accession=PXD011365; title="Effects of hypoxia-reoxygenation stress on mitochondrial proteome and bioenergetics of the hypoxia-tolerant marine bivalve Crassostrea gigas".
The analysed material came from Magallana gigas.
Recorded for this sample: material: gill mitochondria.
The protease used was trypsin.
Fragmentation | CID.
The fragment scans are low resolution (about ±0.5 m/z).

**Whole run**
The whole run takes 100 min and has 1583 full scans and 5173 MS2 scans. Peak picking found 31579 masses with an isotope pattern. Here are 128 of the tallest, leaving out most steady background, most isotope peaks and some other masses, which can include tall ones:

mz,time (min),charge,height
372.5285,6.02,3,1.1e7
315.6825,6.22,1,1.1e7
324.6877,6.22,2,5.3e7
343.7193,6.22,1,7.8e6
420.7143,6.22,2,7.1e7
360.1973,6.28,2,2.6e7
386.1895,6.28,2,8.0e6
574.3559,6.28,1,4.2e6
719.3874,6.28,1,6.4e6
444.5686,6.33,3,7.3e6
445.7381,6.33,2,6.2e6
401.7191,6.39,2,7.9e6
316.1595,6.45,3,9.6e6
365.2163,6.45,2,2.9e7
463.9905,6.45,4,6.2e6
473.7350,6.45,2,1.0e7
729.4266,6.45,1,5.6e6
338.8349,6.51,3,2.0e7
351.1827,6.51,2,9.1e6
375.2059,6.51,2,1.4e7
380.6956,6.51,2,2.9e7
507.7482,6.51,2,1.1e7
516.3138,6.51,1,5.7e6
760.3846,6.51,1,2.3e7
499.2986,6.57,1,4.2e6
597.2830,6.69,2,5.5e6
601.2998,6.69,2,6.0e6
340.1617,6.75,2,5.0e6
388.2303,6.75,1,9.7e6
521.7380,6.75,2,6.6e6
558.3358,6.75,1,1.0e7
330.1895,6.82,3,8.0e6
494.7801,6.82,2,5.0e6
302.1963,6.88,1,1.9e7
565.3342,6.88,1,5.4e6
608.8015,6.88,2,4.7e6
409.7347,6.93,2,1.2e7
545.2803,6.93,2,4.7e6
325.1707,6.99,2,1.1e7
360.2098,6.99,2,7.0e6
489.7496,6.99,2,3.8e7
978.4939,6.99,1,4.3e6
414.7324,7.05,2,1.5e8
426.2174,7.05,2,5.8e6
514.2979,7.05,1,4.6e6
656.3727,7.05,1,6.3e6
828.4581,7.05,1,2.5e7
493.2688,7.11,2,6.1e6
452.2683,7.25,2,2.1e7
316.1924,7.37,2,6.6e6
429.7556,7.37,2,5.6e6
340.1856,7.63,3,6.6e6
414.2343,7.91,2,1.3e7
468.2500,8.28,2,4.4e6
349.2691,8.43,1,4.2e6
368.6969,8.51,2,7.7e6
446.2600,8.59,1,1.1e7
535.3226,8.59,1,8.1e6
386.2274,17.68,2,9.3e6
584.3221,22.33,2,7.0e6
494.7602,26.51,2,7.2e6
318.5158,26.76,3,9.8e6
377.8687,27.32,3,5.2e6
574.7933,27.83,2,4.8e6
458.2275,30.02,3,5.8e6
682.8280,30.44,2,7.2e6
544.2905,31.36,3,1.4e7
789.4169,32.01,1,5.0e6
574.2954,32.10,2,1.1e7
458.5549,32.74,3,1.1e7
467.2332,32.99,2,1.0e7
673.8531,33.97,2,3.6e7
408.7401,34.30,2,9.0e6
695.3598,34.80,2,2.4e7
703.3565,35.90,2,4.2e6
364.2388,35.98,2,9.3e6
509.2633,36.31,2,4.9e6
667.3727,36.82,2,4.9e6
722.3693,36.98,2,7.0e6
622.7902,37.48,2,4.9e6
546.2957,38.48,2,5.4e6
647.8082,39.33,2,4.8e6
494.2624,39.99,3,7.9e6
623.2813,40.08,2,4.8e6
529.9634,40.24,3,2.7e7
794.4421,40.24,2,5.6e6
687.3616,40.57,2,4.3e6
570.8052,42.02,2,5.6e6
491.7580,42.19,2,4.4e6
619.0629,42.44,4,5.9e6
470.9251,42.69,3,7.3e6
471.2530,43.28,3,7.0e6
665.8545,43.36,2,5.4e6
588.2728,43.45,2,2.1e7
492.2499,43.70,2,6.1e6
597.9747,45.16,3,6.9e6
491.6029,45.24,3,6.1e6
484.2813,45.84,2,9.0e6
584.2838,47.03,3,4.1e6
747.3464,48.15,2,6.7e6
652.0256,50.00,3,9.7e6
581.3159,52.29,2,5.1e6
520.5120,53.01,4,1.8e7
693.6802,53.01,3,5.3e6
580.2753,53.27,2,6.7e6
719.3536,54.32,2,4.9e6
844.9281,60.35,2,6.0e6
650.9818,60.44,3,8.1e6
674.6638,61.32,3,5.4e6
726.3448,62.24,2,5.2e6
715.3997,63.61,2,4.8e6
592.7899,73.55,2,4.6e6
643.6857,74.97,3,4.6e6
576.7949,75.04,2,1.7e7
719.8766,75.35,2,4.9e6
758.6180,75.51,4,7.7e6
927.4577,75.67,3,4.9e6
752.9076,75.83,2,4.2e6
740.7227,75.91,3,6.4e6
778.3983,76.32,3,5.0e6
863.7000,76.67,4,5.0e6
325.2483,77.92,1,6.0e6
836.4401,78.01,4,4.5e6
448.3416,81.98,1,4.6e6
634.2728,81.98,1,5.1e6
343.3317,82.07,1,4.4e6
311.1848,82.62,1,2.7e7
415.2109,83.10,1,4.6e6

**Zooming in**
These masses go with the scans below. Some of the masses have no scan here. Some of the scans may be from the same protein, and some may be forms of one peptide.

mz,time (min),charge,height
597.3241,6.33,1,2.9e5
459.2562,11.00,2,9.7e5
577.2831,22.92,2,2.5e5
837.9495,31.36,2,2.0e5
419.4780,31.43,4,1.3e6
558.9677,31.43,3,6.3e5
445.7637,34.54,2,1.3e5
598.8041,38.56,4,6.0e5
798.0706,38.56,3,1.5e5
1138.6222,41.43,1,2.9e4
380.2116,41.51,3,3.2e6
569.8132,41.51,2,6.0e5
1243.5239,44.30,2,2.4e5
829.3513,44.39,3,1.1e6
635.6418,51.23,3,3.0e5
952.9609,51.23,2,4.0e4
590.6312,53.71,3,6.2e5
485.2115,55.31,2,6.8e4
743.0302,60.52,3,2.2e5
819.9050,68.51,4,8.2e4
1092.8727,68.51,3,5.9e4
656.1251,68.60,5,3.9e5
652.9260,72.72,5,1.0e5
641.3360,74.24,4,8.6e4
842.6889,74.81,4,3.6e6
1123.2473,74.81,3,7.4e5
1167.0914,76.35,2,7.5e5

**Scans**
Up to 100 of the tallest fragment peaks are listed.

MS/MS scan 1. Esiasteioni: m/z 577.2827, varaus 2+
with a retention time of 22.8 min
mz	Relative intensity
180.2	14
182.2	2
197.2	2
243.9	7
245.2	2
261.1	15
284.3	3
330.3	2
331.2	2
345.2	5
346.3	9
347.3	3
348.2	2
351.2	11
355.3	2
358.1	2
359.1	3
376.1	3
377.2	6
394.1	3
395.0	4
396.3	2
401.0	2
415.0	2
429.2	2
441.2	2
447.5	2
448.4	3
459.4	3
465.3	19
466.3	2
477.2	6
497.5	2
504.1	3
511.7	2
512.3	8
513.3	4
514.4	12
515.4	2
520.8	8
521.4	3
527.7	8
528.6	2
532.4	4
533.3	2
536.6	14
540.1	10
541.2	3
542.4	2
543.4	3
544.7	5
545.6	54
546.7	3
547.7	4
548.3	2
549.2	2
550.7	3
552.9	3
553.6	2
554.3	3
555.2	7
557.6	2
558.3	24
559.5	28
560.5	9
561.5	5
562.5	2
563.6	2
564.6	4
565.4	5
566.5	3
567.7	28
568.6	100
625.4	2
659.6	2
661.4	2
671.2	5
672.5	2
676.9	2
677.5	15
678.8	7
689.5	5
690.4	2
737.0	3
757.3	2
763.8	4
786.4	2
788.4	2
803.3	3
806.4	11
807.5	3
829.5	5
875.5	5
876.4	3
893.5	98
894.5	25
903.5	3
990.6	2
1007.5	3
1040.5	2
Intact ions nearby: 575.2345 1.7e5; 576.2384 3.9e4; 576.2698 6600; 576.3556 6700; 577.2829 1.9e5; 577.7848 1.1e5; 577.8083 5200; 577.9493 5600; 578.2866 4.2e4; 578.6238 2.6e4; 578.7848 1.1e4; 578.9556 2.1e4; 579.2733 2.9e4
ID: LM(+15.99)SEVLNGM(+15.99)K - 99%
Peak assignments: 351.2 y3 +GM(+15.99)K, 465.3 y4 +N, 677.5 y6 +VL, 806.4 y7 +E, 893.5 y8 +S, 520.8 y9 2+ +M(+15.99), 261.1 b2 +LM(+15.99), 477.2 b4 +SE, 689.5 b6 +VL, 803.3 b7 +N, 1007.5 b9 +GM(+15.99), 875.5 y8-H2O, 459.4 b4-H2O, 558.3 b5-H2O, 786.4 b7-NH3, 568.6 p-H2O 2+, 466.3 y4 M+1, 690.4 b6 M+1, 807.5 y7 M+1, 894.5 y8 M+1

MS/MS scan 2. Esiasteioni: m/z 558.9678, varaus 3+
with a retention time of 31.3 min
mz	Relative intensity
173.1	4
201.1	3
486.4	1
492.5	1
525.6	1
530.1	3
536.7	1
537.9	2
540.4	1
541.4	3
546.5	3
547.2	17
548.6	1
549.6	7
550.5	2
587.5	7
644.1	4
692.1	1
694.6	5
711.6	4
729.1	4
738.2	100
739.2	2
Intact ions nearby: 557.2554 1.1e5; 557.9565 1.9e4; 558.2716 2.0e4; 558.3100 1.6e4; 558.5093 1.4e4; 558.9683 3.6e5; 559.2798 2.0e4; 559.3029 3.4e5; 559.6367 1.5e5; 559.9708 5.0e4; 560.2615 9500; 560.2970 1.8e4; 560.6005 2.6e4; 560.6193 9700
ID: SISTIDGSELPGKDKK - 90%
Peak assignments: 587.5 y11 2+, 644.1 y12 2+ +I, 694.6 y13 2+ +T, 738.2 y14 2+ +S, 201.1 b2 +SI, 173.1 a2

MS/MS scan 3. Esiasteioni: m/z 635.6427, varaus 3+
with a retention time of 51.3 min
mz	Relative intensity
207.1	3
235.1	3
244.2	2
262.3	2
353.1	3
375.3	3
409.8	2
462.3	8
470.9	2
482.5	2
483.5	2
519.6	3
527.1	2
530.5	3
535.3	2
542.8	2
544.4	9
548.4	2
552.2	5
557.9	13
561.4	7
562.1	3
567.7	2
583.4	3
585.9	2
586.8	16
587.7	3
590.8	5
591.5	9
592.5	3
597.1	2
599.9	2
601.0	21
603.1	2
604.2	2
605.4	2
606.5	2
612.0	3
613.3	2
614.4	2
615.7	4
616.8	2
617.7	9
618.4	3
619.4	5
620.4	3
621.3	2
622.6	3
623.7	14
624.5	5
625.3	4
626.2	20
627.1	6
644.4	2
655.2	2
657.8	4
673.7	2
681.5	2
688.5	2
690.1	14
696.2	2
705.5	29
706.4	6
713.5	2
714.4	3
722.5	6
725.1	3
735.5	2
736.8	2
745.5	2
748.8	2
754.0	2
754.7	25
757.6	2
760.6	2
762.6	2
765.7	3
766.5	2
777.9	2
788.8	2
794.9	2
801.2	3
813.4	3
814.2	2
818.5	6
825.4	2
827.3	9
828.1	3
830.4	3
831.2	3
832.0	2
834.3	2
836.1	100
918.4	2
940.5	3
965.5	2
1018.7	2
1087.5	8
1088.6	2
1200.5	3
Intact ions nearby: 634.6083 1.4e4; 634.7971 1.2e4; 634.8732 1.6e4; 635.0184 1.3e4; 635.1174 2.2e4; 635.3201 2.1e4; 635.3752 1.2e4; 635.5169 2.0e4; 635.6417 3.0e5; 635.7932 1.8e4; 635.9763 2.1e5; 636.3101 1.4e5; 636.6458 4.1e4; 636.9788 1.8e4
ID: AYYEQERFINESLSR - 99%
Peak assignments: 375.3 y3 +LSR, 462.3 y4 +S, 705.5 y6 +NE, 818.5 y7 +I, 965.5 y8 +F, 561.4 y9 2+ +R, 626.2 y10 2+ +E, 690.1 y11 2+ +Q, 754.7 y12 2+ +E, 836.1 y13 2+ +Y, 557.9 y13 3+, 235.1 b2 +AY, 940.5 b7, 1087.5 b8 +F, 544.4 b8 2+, 1200.5 b9 +I, 601.0 b9 2+, 657.8 b10 2+ +N, 722.5 b11 2+ +E, 207.1 a2, 706.4 y6 M+1, 1088.6 b8 M+1

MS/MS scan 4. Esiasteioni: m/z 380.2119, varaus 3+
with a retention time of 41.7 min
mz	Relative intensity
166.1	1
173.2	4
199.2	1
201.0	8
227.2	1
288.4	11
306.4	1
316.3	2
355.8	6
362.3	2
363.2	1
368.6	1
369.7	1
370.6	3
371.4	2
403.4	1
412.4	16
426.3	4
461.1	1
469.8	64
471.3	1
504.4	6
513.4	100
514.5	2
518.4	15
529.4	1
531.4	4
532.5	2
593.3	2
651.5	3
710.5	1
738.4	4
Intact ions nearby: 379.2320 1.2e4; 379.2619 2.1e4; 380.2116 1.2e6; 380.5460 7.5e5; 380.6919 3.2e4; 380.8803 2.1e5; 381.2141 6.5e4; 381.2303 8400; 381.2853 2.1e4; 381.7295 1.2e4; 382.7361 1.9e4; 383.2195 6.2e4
ID: ISDIGLHDLR - 99%
Peak assignments: 288.4 y2 +LR, 355.8 y6 2+, 412.4 y7 2+ +I, 469.8 y8 2+ +D, 513.4 y9 2+ +S, 201.0 b2 +IS, 316.3 b3 +D, 426.3 b8 2+, 504.4 y9-H2O 2+, 173.2 a2

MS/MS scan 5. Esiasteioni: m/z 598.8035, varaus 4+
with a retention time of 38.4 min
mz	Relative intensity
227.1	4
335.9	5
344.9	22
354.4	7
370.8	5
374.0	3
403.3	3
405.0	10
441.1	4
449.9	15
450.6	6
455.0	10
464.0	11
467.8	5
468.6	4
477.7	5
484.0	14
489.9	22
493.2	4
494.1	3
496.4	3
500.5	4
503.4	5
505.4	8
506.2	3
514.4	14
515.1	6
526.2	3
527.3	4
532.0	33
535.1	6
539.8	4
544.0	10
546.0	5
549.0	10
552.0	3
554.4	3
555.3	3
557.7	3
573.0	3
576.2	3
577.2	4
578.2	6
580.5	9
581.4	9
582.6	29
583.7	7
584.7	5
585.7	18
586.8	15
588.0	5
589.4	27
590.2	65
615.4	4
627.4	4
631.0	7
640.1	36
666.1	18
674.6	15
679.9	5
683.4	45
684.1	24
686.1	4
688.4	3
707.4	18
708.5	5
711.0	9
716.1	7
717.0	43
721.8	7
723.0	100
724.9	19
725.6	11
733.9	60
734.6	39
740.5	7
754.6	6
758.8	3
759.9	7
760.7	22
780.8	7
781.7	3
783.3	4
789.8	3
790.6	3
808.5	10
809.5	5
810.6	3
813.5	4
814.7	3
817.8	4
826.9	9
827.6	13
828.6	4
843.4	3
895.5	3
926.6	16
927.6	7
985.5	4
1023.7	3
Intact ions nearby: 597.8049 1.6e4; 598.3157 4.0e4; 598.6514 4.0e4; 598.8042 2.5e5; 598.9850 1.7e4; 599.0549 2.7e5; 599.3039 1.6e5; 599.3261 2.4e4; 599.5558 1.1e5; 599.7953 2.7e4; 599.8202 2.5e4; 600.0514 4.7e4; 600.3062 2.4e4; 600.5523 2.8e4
ID: ILERVESVTSDTGATSGEEGKAR - 99%
Peak assignments: 532.0 y11 2+, 582.6 y12 2+ +T, 640.1 y13 2+ +D, 683.4 y14 2+ +S, 733.9 y15 2+ +T, 489.9 y15 3+, 826.9 y17 2+ +SV, 723.0 y21 3+, 760.7 y22 3+ +L, 227.1 b2 +IL, 740.5 b6, 827.6 b7 +S, 926.6 b8 +V, 464.0 b8 2+, 514.4 b9 2+ +T, 666.1 b12 2+ +SDT, 724.9 y15-H2O 2+, 828.6 b7 M+1, 927.6 b8 M+1

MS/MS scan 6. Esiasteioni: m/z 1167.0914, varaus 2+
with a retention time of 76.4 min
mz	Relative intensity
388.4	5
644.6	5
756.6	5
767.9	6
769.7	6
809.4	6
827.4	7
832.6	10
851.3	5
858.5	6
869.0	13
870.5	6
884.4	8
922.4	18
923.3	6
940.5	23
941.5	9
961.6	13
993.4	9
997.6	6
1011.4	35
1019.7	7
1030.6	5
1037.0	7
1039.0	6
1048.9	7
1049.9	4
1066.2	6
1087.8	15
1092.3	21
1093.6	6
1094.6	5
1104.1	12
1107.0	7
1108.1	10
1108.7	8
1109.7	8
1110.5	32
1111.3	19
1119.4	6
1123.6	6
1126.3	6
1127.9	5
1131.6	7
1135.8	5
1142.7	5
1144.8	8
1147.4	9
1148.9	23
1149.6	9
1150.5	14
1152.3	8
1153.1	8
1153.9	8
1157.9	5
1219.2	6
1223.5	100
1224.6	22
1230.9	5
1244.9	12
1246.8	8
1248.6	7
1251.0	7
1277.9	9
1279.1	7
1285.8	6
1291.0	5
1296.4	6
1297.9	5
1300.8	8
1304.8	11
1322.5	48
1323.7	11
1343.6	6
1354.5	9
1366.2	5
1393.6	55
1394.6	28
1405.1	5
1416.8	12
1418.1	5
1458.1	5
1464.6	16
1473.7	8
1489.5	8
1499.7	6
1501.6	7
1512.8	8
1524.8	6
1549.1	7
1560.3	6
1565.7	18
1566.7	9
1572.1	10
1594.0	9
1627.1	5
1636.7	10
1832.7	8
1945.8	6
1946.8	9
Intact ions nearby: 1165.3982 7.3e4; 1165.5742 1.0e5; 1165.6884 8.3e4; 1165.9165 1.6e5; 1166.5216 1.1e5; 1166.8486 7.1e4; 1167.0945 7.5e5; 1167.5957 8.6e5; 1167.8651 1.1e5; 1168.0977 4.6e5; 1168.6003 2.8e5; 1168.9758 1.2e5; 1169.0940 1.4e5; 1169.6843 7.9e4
ID: ILILDEATAAVDM(+15.99)ETDDLIQK - 99%
Peak assignments: 832.6 y7, 961.6 y8 +E, 1223.5 y10 +DM(+15.99), 1322.5 y11 +V, 1393.6 y12 +A, 1464.6 y13 +A, 1565.7 y14 +T, 1636.7 y15 +A, 997.6 y18 2+ +LDE, 940.5 b9, 1011.4 b10 +A, 1501.6 b14, 1832.7 b17 +TDD, 1945.8 b18 +L, 922.4 b9-H2O, 1473.7 a14, 1110.5 b11 or y20 2+, 923.3 b9-H2O M+1, 941.5 b9 M+1, 1224.6 y10 M+1, 1323.7 y11 M+1, 1394.6 y12 M+1, 1566.7 y14 M+1, 1946.8 b18 M+1

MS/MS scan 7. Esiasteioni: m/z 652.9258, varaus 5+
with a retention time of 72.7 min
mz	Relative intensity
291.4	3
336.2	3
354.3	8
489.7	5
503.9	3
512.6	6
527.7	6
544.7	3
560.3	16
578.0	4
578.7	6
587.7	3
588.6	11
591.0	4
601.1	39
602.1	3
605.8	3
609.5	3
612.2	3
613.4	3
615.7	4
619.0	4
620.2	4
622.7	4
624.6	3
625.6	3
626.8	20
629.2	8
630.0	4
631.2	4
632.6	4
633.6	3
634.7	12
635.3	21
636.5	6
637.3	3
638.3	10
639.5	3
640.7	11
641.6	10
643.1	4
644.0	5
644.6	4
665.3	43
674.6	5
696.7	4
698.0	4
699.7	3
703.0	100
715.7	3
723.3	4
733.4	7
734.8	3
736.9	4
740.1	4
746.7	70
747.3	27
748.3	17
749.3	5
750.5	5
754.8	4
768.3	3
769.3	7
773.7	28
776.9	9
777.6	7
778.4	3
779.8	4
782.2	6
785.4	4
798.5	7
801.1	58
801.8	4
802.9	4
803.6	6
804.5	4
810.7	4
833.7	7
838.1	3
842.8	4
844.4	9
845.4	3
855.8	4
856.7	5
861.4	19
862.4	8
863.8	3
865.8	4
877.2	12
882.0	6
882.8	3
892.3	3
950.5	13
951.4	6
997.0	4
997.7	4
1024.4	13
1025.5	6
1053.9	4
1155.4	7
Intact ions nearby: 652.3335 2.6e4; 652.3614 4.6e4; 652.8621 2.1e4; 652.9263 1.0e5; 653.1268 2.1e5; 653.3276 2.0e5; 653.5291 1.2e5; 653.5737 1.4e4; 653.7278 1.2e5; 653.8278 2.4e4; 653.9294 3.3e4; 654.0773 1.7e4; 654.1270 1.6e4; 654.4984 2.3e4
ID: AVYNNADIYMLDDPLSAVDSHVGKHIFQK - 99%
Peak assignments: 776.9 y14 2+, 588.6 y16 3+ +PL, 626.8 y17 3+ +D, 665.3 y18 3+ +D, 703.0 y19 3+ +L, 746.7 y20 3+ +M, 801.1 y21 3+ +Y, 877.2 y23 3+ +DI, 861.4 b8, 1024.4 b9 +Y, 1155.4 b10 +M, 844.4 b8-NH3, 845.4 b8-NH3 M+1, 862.4 b8 M+1, 1025.5 b9 M+1

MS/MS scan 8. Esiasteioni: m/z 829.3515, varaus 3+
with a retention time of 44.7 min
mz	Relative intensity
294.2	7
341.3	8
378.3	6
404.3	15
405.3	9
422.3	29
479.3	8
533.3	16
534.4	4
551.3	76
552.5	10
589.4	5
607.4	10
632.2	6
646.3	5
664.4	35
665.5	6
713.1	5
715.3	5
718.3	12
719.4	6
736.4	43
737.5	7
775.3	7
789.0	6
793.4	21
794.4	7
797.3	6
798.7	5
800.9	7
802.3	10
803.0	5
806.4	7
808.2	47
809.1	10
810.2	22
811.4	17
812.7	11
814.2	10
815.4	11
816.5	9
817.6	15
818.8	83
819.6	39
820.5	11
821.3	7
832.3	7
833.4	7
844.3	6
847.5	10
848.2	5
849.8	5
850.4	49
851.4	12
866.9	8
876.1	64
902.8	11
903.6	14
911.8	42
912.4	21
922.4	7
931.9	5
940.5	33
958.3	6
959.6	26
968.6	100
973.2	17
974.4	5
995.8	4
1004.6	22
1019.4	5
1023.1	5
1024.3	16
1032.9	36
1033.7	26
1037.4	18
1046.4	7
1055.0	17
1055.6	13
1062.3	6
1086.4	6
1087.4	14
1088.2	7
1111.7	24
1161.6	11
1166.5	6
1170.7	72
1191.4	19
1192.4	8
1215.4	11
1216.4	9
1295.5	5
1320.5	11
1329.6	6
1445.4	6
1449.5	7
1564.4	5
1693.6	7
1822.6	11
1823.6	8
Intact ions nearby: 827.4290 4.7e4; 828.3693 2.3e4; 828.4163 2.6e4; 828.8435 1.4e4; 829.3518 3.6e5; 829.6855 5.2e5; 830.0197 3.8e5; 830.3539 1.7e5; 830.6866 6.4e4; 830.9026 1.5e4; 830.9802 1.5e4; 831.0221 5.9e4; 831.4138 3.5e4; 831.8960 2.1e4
ID: TYLTQENPDEEEDEEIEQM(+15.99)K - 99%
Peak assignments: 294.2 y2 +M(+15.99)K, 422.3 y3 +Q, 551.3 y4 +E, 664.4 y5 +I, 793.4 y6 +E, 922.4 y7 +E, 1037.4 y8 +D, 1166.5 y9 +E, 1295.5 y10 +E, 713.1 y11 2+ +E, 818.8 y13 2+ +PD, 876.1 y14 2+ +N, 940.5 y15 2+ +E, 1004.6 y16 2+ +Q, 1055.0 y17 2+ +T, 1111.7 y18 2+ +L, 378.3 b3 +TYL, 479.3 b4 +T, 607.4 b5 +Q, 736.4 b6 +E, 850.4 b7 +N, 1191.4 b10 +PDE, 1320.5 b11 +E, 1693.6 b14 +EDE, 847.5 b14 2+, 911.8 b15 2+ +E, 968.6 b16 2+ +I, 1032.9 b17 2+ +E, 1170.7 b19 2+ +QM(+15.99), 404.3 y3-H2O, 533.3 y4-H2O, 646.3 y5-H2O, 1019.4 y8-H2O, 866.9 y14-H2O 2+, 589.4 b5-H2O, 718.3 b6-H2O, 832.3 b7-H2O, 959.6 b16-H2O 2+, 1024.3 b17-H2O 2+, 1161.6 b19-H2O 2+, 552.5 y4 M+1, 665.5 y5 M+1, 737.5 b6 M+1, 794.4 y6 M+1, 851.4 b7 M+1, 1192.4 b10 M+1

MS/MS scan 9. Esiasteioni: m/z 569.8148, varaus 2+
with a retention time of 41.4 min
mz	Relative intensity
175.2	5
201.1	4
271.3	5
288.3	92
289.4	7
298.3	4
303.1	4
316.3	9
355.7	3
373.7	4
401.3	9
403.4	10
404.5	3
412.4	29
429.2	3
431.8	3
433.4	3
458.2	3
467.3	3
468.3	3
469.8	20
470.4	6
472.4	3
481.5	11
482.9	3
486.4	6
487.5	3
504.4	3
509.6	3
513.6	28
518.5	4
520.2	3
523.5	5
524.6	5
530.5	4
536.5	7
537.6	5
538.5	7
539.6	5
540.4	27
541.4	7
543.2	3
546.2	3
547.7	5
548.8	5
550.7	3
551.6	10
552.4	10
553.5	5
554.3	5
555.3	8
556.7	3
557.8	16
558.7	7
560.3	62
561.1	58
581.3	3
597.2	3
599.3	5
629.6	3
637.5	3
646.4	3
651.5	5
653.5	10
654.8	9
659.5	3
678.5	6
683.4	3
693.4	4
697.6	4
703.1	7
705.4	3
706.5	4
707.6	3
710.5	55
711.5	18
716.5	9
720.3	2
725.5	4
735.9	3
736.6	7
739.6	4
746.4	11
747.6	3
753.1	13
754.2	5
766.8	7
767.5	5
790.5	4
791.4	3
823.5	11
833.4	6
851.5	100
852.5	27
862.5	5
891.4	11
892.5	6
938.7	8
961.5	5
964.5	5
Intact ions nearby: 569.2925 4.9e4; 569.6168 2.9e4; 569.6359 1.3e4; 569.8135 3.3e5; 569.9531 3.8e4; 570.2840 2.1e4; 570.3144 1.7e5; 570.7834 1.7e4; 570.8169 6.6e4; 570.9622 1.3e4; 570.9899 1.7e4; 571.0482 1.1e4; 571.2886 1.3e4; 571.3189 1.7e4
Same neutral mass as scan 4, at another charge and at about the same time. Shared peaks include that scan's b2, b3, y2, y7 2+, y8 2+ and y9 2+.
ID: ISDIGLHDLR - 99%
Peak assignments: 175.2 y1 +R, 288.3 y2 +L, 403.4 y3 +D, 540.4 y4 +H, 653.5 y5 +L, 710.5 y6 +G, 823.5 y7 +I, 412.4 y7 2+, 938.7 y8 +D, 469.8 y8 2+, 513.6 y9 2+ +S, 201.1 b2 +IS, 316.3 b3 +D, 429.2 b4 +I, 486.4 b5 +G, 736.6 b7 +LH, 851.5 b8 +D, 964.5 b9 +L, 693.4 y6-NH3, 298.3 b3-H2O, 401.3 a4, 404.5 y3 M+1, 541.4 y4 M+1, 711.5 y6 M+1, 852.5 b8 M+1

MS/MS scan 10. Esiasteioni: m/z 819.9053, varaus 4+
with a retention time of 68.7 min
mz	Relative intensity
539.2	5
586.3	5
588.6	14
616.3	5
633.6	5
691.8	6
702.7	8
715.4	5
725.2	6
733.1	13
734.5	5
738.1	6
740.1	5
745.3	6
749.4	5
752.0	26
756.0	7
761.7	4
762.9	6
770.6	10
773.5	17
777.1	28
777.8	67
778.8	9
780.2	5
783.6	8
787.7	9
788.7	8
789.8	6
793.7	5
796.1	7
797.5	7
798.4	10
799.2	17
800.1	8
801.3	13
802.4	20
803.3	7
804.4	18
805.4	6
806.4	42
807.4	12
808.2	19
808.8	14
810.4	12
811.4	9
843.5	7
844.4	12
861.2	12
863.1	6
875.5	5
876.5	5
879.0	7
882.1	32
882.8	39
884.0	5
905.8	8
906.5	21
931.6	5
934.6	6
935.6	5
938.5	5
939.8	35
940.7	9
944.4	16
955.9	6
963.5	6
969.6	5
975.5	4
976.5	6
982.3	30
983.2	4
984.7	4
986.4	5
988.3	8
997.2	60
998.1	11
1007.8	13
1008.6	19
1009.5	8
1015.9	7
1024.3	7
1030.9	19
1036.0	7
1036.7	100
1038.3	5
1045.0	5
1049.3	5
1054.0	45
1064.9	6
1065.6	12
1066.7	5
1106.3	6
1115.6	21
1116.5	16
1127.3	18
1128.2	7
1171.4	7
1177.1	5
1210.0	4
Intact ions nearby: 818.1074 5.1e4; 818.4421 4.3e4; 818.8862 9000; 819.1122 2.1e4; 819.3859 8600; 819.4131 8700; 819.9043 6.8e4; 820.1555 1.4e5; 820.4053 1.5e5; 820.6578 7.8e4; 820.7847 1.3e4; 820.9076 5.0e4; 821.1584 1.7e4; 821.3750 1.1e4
Against scan 7, this peptide measures about 16.00 Da heavier. Shared peaks include that scan's y14 2+ and y16 3+. Shifted by that mass, divided by the ion's charge: that scan's b10 to 1171.4, y20 3+ to 752.0.
ID: AVYNNADIYM(+15.99)LDDPLSAVDSHVGKHIFQK - 99%
Peak assignments: 777.1 y14 2+, 882.1 y16 2+ +PL, 588.6 y16 3+, 939.8 y17 2+ +D, 997.2 y18 2+ +D, 1054.0 y19 2+ +L, 1127.3 y20 2+ +M(+15.99), 752.0 y20 3+, 1036.7 y27 3+, 1171.4 b10, 906.5 b16 2+, 806.4 b14 2+ or y21 3+

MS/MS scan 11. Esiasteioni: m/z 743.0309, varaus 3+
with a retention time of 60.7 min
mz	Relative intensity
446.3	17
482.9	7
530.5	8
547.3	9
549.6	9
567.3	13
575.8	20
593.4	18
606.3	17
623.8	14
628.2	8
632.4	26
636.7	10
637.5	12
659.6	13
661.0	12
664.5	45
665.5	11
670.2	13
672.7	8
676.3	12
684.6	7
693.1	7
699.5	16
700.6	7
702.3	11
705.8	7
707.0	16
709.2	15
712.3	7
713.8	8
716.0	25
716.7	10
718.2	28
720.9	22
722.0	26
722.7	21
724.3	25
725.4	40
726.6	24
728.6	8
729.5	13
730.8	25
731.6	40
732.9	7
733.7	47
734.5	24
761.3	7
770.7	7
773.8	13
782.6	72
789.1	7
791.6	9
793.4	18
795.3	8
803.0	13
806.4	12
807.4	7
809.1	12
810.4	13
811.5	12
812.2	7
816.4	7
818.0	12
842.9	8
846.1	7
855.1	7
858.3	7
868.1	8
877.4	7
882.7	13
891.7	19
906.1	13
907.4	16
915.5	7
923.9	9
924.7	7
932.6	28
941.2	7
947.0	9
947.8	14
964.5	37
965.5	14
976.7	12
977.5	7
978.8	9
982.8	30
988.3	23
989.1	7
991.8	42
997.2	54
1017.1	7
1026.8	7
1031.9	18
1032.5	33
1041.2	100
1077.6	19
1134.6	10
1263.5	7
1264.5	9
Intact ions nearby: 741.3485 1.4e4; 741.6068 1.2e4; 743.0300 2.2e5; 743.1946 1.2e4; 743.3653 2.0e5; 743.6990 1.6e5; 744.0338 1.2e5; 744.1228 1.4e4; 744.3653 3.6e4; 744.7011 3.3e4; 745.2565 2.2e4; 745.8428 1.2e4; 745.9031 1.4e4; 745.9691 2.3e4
ID: SFEELKTELGEGNEAM(+15.99)SLVK - 99%
Peak assignments: 446.3 y4, 593.4 y5 +M(+15.99), 664.5 y6 +A, 793.4 y7 +E, 907.4 y8 +N, 547.3 y10 2+ +EG, 575.8 y11 2+ +G, 868.1 y16 2+, 932.6 y17 2+ +E, 997.2 y18 2+ +E, 606.3 b5, 1077.6 b9, 1134.6 b10 +G, 661.0 b12 2+ +EG, 718.2 b13 2+ +N, 782.6 b14 2+ +E, 818.0 b15 2+ +A, 891.7 b16 2+ +M(+15.99), 991.8 b18 2+ +SL, 1041.2 b19 2+ +V, 632.4 y12 2+ or b11 2+, 964.5 y9 or b8, 665.5 y6 M+1

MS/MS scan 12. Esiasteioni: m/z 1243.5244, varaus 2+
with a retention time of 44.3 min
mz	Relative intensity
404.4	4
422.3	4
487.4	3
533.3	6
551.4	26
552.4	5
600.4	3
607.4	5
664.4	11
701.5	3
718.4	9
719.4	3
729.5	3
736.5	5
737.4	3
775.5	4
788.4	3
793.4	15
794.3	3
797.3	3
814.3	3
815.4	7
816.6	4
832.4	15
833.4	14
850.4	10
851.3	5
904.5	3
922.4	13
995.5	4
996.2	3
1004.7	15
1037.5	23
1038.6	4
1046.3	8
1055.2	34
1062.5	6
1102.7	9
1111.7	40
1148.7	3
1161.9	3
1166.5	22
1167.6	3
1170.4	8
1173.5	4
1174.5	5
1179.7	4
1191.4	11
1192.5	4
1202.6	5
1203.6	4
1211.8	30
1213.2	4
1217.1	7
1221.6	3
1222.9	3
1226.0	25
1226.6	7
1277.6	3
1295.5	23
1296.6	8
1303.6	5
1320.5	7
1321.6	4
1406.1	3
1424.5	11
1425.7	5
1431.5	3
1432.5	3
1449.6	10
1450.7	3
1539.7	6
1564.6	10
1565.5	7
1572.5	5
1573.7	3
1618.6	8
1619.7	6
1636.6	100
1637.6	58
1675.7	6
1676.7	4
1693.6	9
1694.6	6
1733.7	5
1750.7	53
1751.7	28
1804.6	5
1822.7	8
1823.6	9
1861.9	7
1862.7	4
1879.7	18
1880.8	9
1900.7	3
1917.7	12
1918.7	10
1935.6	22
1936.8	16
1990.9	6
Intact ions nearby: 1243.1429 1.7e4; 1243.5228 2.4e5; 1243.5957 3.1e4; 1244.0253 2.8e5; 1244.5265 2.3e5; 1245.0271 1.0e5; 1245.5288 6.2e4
Same neutral mass as scan 8, at another charge and at about the same time. Recurring here: that scan's y6, y7, y8, y9, y10, y16 2+, y17 2+ and y18 2+.
ID: TYLTQENPDEEEDEEIEQM(+15.99)K - 99%
Peak assignments: 422.3 y3 +QM(+15.99)K, 551.4 y4 +E, 664.4 y5 +I, 793.4 y6 +E, 922.4 y7 +E, 1037.5 y8 +D, 1166.5 y9 +E, 1295.5 y10 +E, 1424.5 y11 +E, 1539.7 y12 +D, 1636.6 y13 +P, 1750.7 y14 +N, 1879.7 y15 +E, 1004.7 y16 2+ +Q, 1055.2 y17 2+ +T, 1111.7 y18 2+ +L, 607.4 b5, 736.5 b6 +E, 850.4 b7 +N, 1062.5 b9 +PD, 1191.4 b10 +E, 1320.5 b11 +E, 1449.6 b12 +E, 1564.6 b13 +D, 1693.6 b14 +E, 1822.7 b15 +E, 533.3 y4-H2O, 775.5 y6-H2O, 904.5 y7-H2O, 1277.6 y10-H2O, 1618.6 y13-H2O, 1733.7 y14-NH3, 718.4 b6-H2O, 832.4 b7-H2O, 1173.5 b10-H2O, 1174.5 b10-NH3, 1303.6 b11-NH3, 1675.7 b14-H2O, 552.4 y4 M+1, 737.4 b6 M+1, 794.3 y6 M+1, 851.3 b7 M+1, 1038.6 y8 M+1, 1167.6 y9 M+1, 1192.5 b10 M+1, 1296.6 y10 M+1, 1321.6 b11 M+1, 1425.7 y11 M+1, 1450.7 b12 M+1, 1565.5 b13 M+1, 1637.6 y13 M+1, 1694.6 b14 M+1, 1751.7 y14 M+1, 1823.6 b15 M+1, 1880.8 y15 M+1

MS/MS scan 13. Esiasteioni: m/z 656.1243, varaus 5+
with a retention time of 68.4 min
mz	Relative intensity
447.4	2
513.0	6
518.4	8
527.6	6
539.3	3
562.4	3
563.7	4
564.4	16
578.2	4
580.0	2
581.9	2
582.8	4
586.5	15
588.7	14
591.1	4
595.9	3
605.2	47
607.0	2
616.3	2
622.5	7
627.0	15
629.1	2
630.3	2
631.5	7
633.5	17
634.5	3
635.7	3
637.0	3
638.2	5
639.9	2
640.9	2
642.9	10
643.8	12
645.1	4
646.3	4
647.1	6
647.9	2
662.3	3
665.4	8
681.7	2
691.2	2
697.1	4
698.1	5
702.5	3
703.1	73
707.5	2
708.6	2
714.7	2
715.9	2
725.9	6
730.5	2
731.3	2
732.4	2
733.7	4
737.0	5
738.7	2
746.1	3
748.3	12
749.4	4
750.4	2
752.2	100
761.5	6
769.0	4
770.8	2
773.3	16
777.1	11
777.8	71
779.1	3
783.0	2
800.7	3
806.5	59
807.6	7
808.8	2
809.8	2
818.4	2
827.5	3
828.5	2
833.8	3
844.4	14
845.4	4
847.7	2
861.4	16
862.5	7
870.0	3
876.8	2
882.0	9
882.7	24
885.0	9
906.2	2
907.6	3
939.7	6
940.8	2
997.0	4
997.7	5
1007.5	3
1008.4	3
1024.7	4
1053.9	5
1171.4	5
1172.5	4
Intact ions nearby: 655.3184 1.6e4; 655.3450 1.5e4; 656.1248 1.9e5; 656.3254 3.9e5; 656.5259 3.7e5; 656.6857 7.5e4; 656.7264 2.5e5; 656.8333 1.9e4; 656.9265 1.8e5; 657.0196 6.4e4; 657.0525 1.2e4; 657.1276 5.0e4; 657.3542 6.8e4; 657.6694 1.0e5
Same neutral mass as scan 10, in a different charge state and at about the same time. The peaks in common include that scan's b10, y14 2+, y16 2+, y16 3+ and y20 3+.
ID: AVYNNADIYM(+15.99)LDDPLSAVDSHVGKHIFQK - 99%
Peak assignments: 777.1 y14 2+, 882.0 y16 2+ +PL, 588.7 y16 3+, 627.0 y17 3+ +D, 665.4 y18 3+ +D, 703.1 y19 3+ +L, 752.2 y20 3+ +M(+15.99), 633.5 b6, 748.3 b7 +D, 861.4 b8 +I, 1171.4 b10 +YM(+15.99), 586.5 b10 2+, 642.9 b11 2+ +L, 806.5 b14 2+ +DDP, 844.4 b8-NH3, 518.4 y14 3+ or y4-NH3, 634.5 b6 M+1, 749.4 b7 M+1, 845.4 b8-NH3 M+1, 862.5 b8 M+1, 1172.5 b10 M+1

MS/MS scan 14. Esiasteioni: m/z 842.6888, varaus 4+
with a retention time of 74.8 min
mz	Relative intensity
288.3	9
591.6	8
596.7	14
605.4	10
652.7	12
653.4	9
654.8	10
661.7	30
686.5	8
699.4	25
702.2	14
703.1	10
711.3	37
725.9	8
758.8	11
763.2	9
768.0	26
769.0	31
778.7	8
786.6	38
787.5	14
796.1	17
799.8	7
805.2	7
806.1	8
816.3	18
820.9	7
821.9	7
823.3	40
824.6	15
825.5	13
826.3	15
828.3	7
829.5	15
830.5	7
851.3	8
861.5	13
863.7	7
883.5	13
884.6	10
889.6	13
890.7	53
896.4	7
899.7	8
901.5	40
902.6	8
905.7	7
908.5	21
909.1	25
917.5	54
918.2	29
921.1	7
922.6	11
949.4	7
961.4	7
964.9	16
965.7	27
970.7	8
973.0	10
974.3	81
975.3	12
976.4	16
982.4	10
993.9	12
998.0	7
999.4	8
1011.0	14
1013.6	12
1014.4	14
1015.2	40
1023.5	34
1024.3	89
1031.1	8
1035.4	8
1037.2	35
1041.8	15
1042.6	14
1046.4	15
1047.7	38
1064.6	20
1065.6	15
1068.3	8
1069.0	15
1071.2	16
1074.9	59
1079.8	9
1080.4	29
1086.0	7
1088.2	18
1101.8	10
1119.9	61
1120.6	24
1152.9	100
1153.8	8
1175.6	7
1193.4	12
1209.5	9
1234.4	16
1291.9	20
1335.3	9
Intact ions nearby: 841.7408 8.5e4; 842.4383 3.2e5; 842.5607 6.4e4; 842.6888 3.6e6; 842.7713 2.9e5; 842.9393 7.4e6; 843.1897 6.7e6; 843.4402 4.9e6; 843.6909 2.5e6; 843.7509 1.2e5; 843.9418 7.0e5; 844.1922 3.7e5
ID: LNTIM(+15.99)DYDKVLVLDQGLVKEYDSPDNLLK - 99%
Peak assignments: 699.4 y6, 786.6 y7 +S, 901.5 y8 +D, 1064.6 y9 +Y, 796.1 y14 2+, 917.5 y16 2+ +DQ, 974.3 y17 2+ +L, 1023.5 y18 2+ +V, 1080.4 y19 2+ +L, 976.4 y25 3+, 1047.7 y27 3+ +TI, 982.4 b8, 1209.5 b10 +KV, 605.4 b10 2+, 889.6 b15 2+, 918.2 b16 2+ +G, 1024.3 b18 2+ +LV, 1088.2 b19 2+ +K, 1152.9 b20 2+ +E, 769.0 b20 3+, 1234.4 b21 2+ +Y, 823.3 b21 3+, 1291.9 b22 2+ +D, 1335.3 b23 2+ +S, 890.7 b23 3+, 999.4 b26 3+ +PDN, 1037.2 b27 3+ +L, 1074.9 b28 3+ +L, 1175.6 y10-H2O, 661.7 y11 2+ or b11 2+, 711.3 b12 2+ or y12 2+, 787.5 y7 M+1, 902.6 y8 M+1, 1065.6 y9 M+1

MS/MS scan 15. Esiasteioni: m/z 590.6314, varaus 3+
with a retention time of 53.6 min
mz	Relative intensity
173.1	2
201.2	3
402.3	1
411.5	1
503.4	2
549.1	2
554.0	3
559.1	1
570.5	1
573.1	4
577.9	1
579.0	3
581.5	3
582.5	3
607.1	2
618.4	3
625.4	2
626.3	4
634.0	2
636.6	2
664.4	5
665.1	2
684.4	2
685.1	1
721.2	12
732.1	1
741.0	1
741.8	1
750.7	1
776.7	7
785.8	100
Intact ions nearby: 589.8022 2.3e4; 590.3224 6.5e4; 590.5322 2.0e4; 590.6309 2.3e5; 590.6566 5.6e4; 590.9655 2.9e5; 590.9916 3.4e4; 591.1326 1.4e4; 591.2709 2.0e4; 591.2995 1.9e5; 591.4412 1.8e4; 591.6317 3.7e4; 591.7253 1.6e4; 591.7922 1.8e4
ID: TVELDDYLGGAPVQHR - 90%
Peak assignments: 664.4 y12 2+, 785.8 y14 2+ +EL, 201.2 b2 +TV, 618.4 y5-H2O, 173.1 a2, 721.2 y13 2+ or b14-H2O 2+

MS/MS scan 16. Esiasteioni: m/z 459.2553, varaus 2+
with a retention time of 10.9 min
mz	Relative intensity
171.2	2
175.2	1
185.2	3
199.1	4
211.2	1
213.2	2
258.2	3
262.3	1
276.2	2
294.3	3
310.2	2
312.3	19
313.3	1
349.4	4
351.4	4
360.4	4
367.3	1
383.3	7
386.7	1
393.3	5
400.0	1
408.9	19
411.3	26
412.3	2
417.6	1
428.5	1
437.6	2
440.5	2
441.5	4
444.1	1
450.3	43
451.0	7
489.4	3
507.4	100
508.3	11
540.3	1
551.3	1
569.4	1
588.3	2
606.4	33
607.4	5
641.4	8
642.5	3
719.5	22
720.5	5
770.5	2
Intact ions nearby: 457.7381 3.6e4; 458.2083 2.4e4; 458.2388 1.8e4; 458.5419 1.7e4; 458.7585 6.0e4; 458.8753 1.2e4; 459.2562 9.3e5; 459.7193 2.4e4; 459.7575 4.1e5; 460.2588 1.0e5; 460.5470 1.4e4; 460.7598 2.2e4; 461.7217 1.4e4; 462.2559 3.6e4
ID: TPLVGTSSR - 99%
Peak assignments: 349.4 y3 +SSR, 507.4 y5 +GT, 606.4 y6 +V, 719.5 y7 +L, 360.4 y7 2+, 408.9 y8 2+ +P, 199.1 b2 +TP, 312.3 b3 +L, 411.3 b4 +V, 569.4 b6 +GT, 489.4 y5-H2O, 294.3 b3-H2O, 393.3 b4-H2O, 171.2 a2, 383.3 a4, 412.3 b4 M+1, 508.3 y5 M+1, 607.4 y6 M+1, 720.5 y7 M+1

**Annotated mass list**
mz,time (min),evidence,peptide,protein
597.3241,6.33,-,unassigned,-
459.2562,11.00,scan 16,TPLVGTSSR,ABC-type glutathione-S-conjugate transporter (A0A8W8KS48)
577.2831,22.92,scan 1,LM(+15.99)SEVLNGM(+15.99)K,ABC-type glutathione-S-conjugate transporter (A0A8W8KS48)
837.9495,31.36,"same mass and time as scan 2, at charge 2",SISTIDGSELPGKDKK,ABC-type glutathione-S-conjugate transporter (A0A8W8KS48)
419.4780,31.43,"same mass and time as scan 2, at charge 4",SISTIDGSELPGKDKK,ABC-type glutathione-S-conjugate transporter (A0A8W8KS48)
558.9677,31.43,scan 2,SISTIDGSELPGKDKK,ABC-type glutathione-S-conjugate transporter (A0A8W8KS48)
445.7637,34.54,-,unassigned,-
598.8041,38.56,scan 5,ILERVESVTSDTGATSGEEGKAR,ABC-type glutathione-S-conjugate transporter (A0A8W8KS48)
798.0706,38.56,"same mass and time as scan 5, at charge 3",ILERVESVTSDTGATSGEEGKAR,ABC-type glutathione-S-conjugate transporter (A0A8W8KS48)
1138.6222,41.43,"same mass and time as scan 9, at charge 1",ISDIGLHDLR,ABC-type glutathione-S-conjugate transporter (A0A8W8KS48)
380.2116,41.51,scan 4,ISDIGLHDLR,ABC-type glutathione-S-conjugate transporter (A0A8W8KS48)
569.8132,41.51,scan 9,ISDIGLHDLR,ABC-type glutathione-S-conjugate transporter (A0A8W8KS48)
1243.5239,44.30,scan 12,TYLTQENPDEEEDEEIEQM(+15.99)K,ABC-type glutathione-S-conjugate transporter (A0A8W8KS48)
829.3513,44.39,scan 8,TYLTQENPDEEEDEEIEQM(+15.99)K,ABC-type glutathione-S-conjugate transporter (A0A8W8KS48)
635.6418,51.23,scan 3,AYYEQERFINESLSR,ABC-type glutathione-S-conjugate transporter (A0A8W8KS48)
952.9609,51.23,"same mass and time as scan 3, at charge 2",AYYEQERFINESLSR,ABC-type glutathione-S-conjugate transporter (A0A8W8KS48)
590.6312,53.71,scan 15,TVELDDYLGGAPVQHR,Villin-1 (K1RGK4)
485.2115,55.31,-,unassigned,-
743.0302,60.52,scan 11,SFEELKTELGEGNEAM(+15.99)SLVK,Villin-1 (K1RGK4)
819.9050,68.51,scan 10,AVYNNADIYM(+15.99)LDDPLSAVDSHVGKHIFQK,ABC-type glutathione-S-conjugate transporter (A0A8W8KS48)
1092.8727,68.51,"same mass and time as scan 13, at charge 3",AVYNNADIYM(+15.99)LDDPLSAVDSHVGKHIFQK,ABC-type glutathione-S-conjugate transporter (A0A8W8KS48)
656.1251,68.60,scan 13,AVYNNADIYM(+15.99)LDDPLSAVDSHVGKHIFQK,ABC-type glutathione-S-conjugate transporter (A0A8W8KS48)
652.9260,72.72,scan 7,AVYNNADIYMLDDPLSAVDSHVGKHIFQK,ABC-type glutathione-S-conjugate transporter (A0A8W8KS48)
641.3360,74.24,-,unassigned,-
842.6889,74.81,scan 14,LNTIM(+15.99)DYDKVLVLDQGLVKEYDSPDNLLK,ABC-type glutathione-S-conjugate transporter (A0A8W8KS48)
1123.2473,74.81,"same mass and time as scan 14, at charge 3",LNTIM(+15.99)DYDKVLVLDQGLVKEYDSPDNLLK,ABC-type glutathione-S-conjugate transporter (A0A8W8KS48)
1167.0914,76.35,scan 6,ILILDEATAAVDM(+15.99)ETDDLIQK,ABC-type glutathione-S-conjugate transporter (A0A8W8KS48)

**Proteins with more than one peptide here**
- Scans 1, 2, 3, 4, 5, 6, 7, 8, 9, 10, 12, 13, 14 and 16: 10 peptides of ABC-type glutathione-S-conjugate transporter (A0A8W8KS48, Magallana gigas). These scans cover residues 300-308, 524-533, 797-825, 884-903, 906-928, 942-957, 1202-1216, 1392-1401, 1484-1504 and 1522-1550 of its 1566 residues.
- Scans 11 and 15: 2 peptides of Villin-1 (CGI_10025594, K1RGK4, Magallana gigas). These scans cover residues 80-95 and 725-744 of its 819 residues.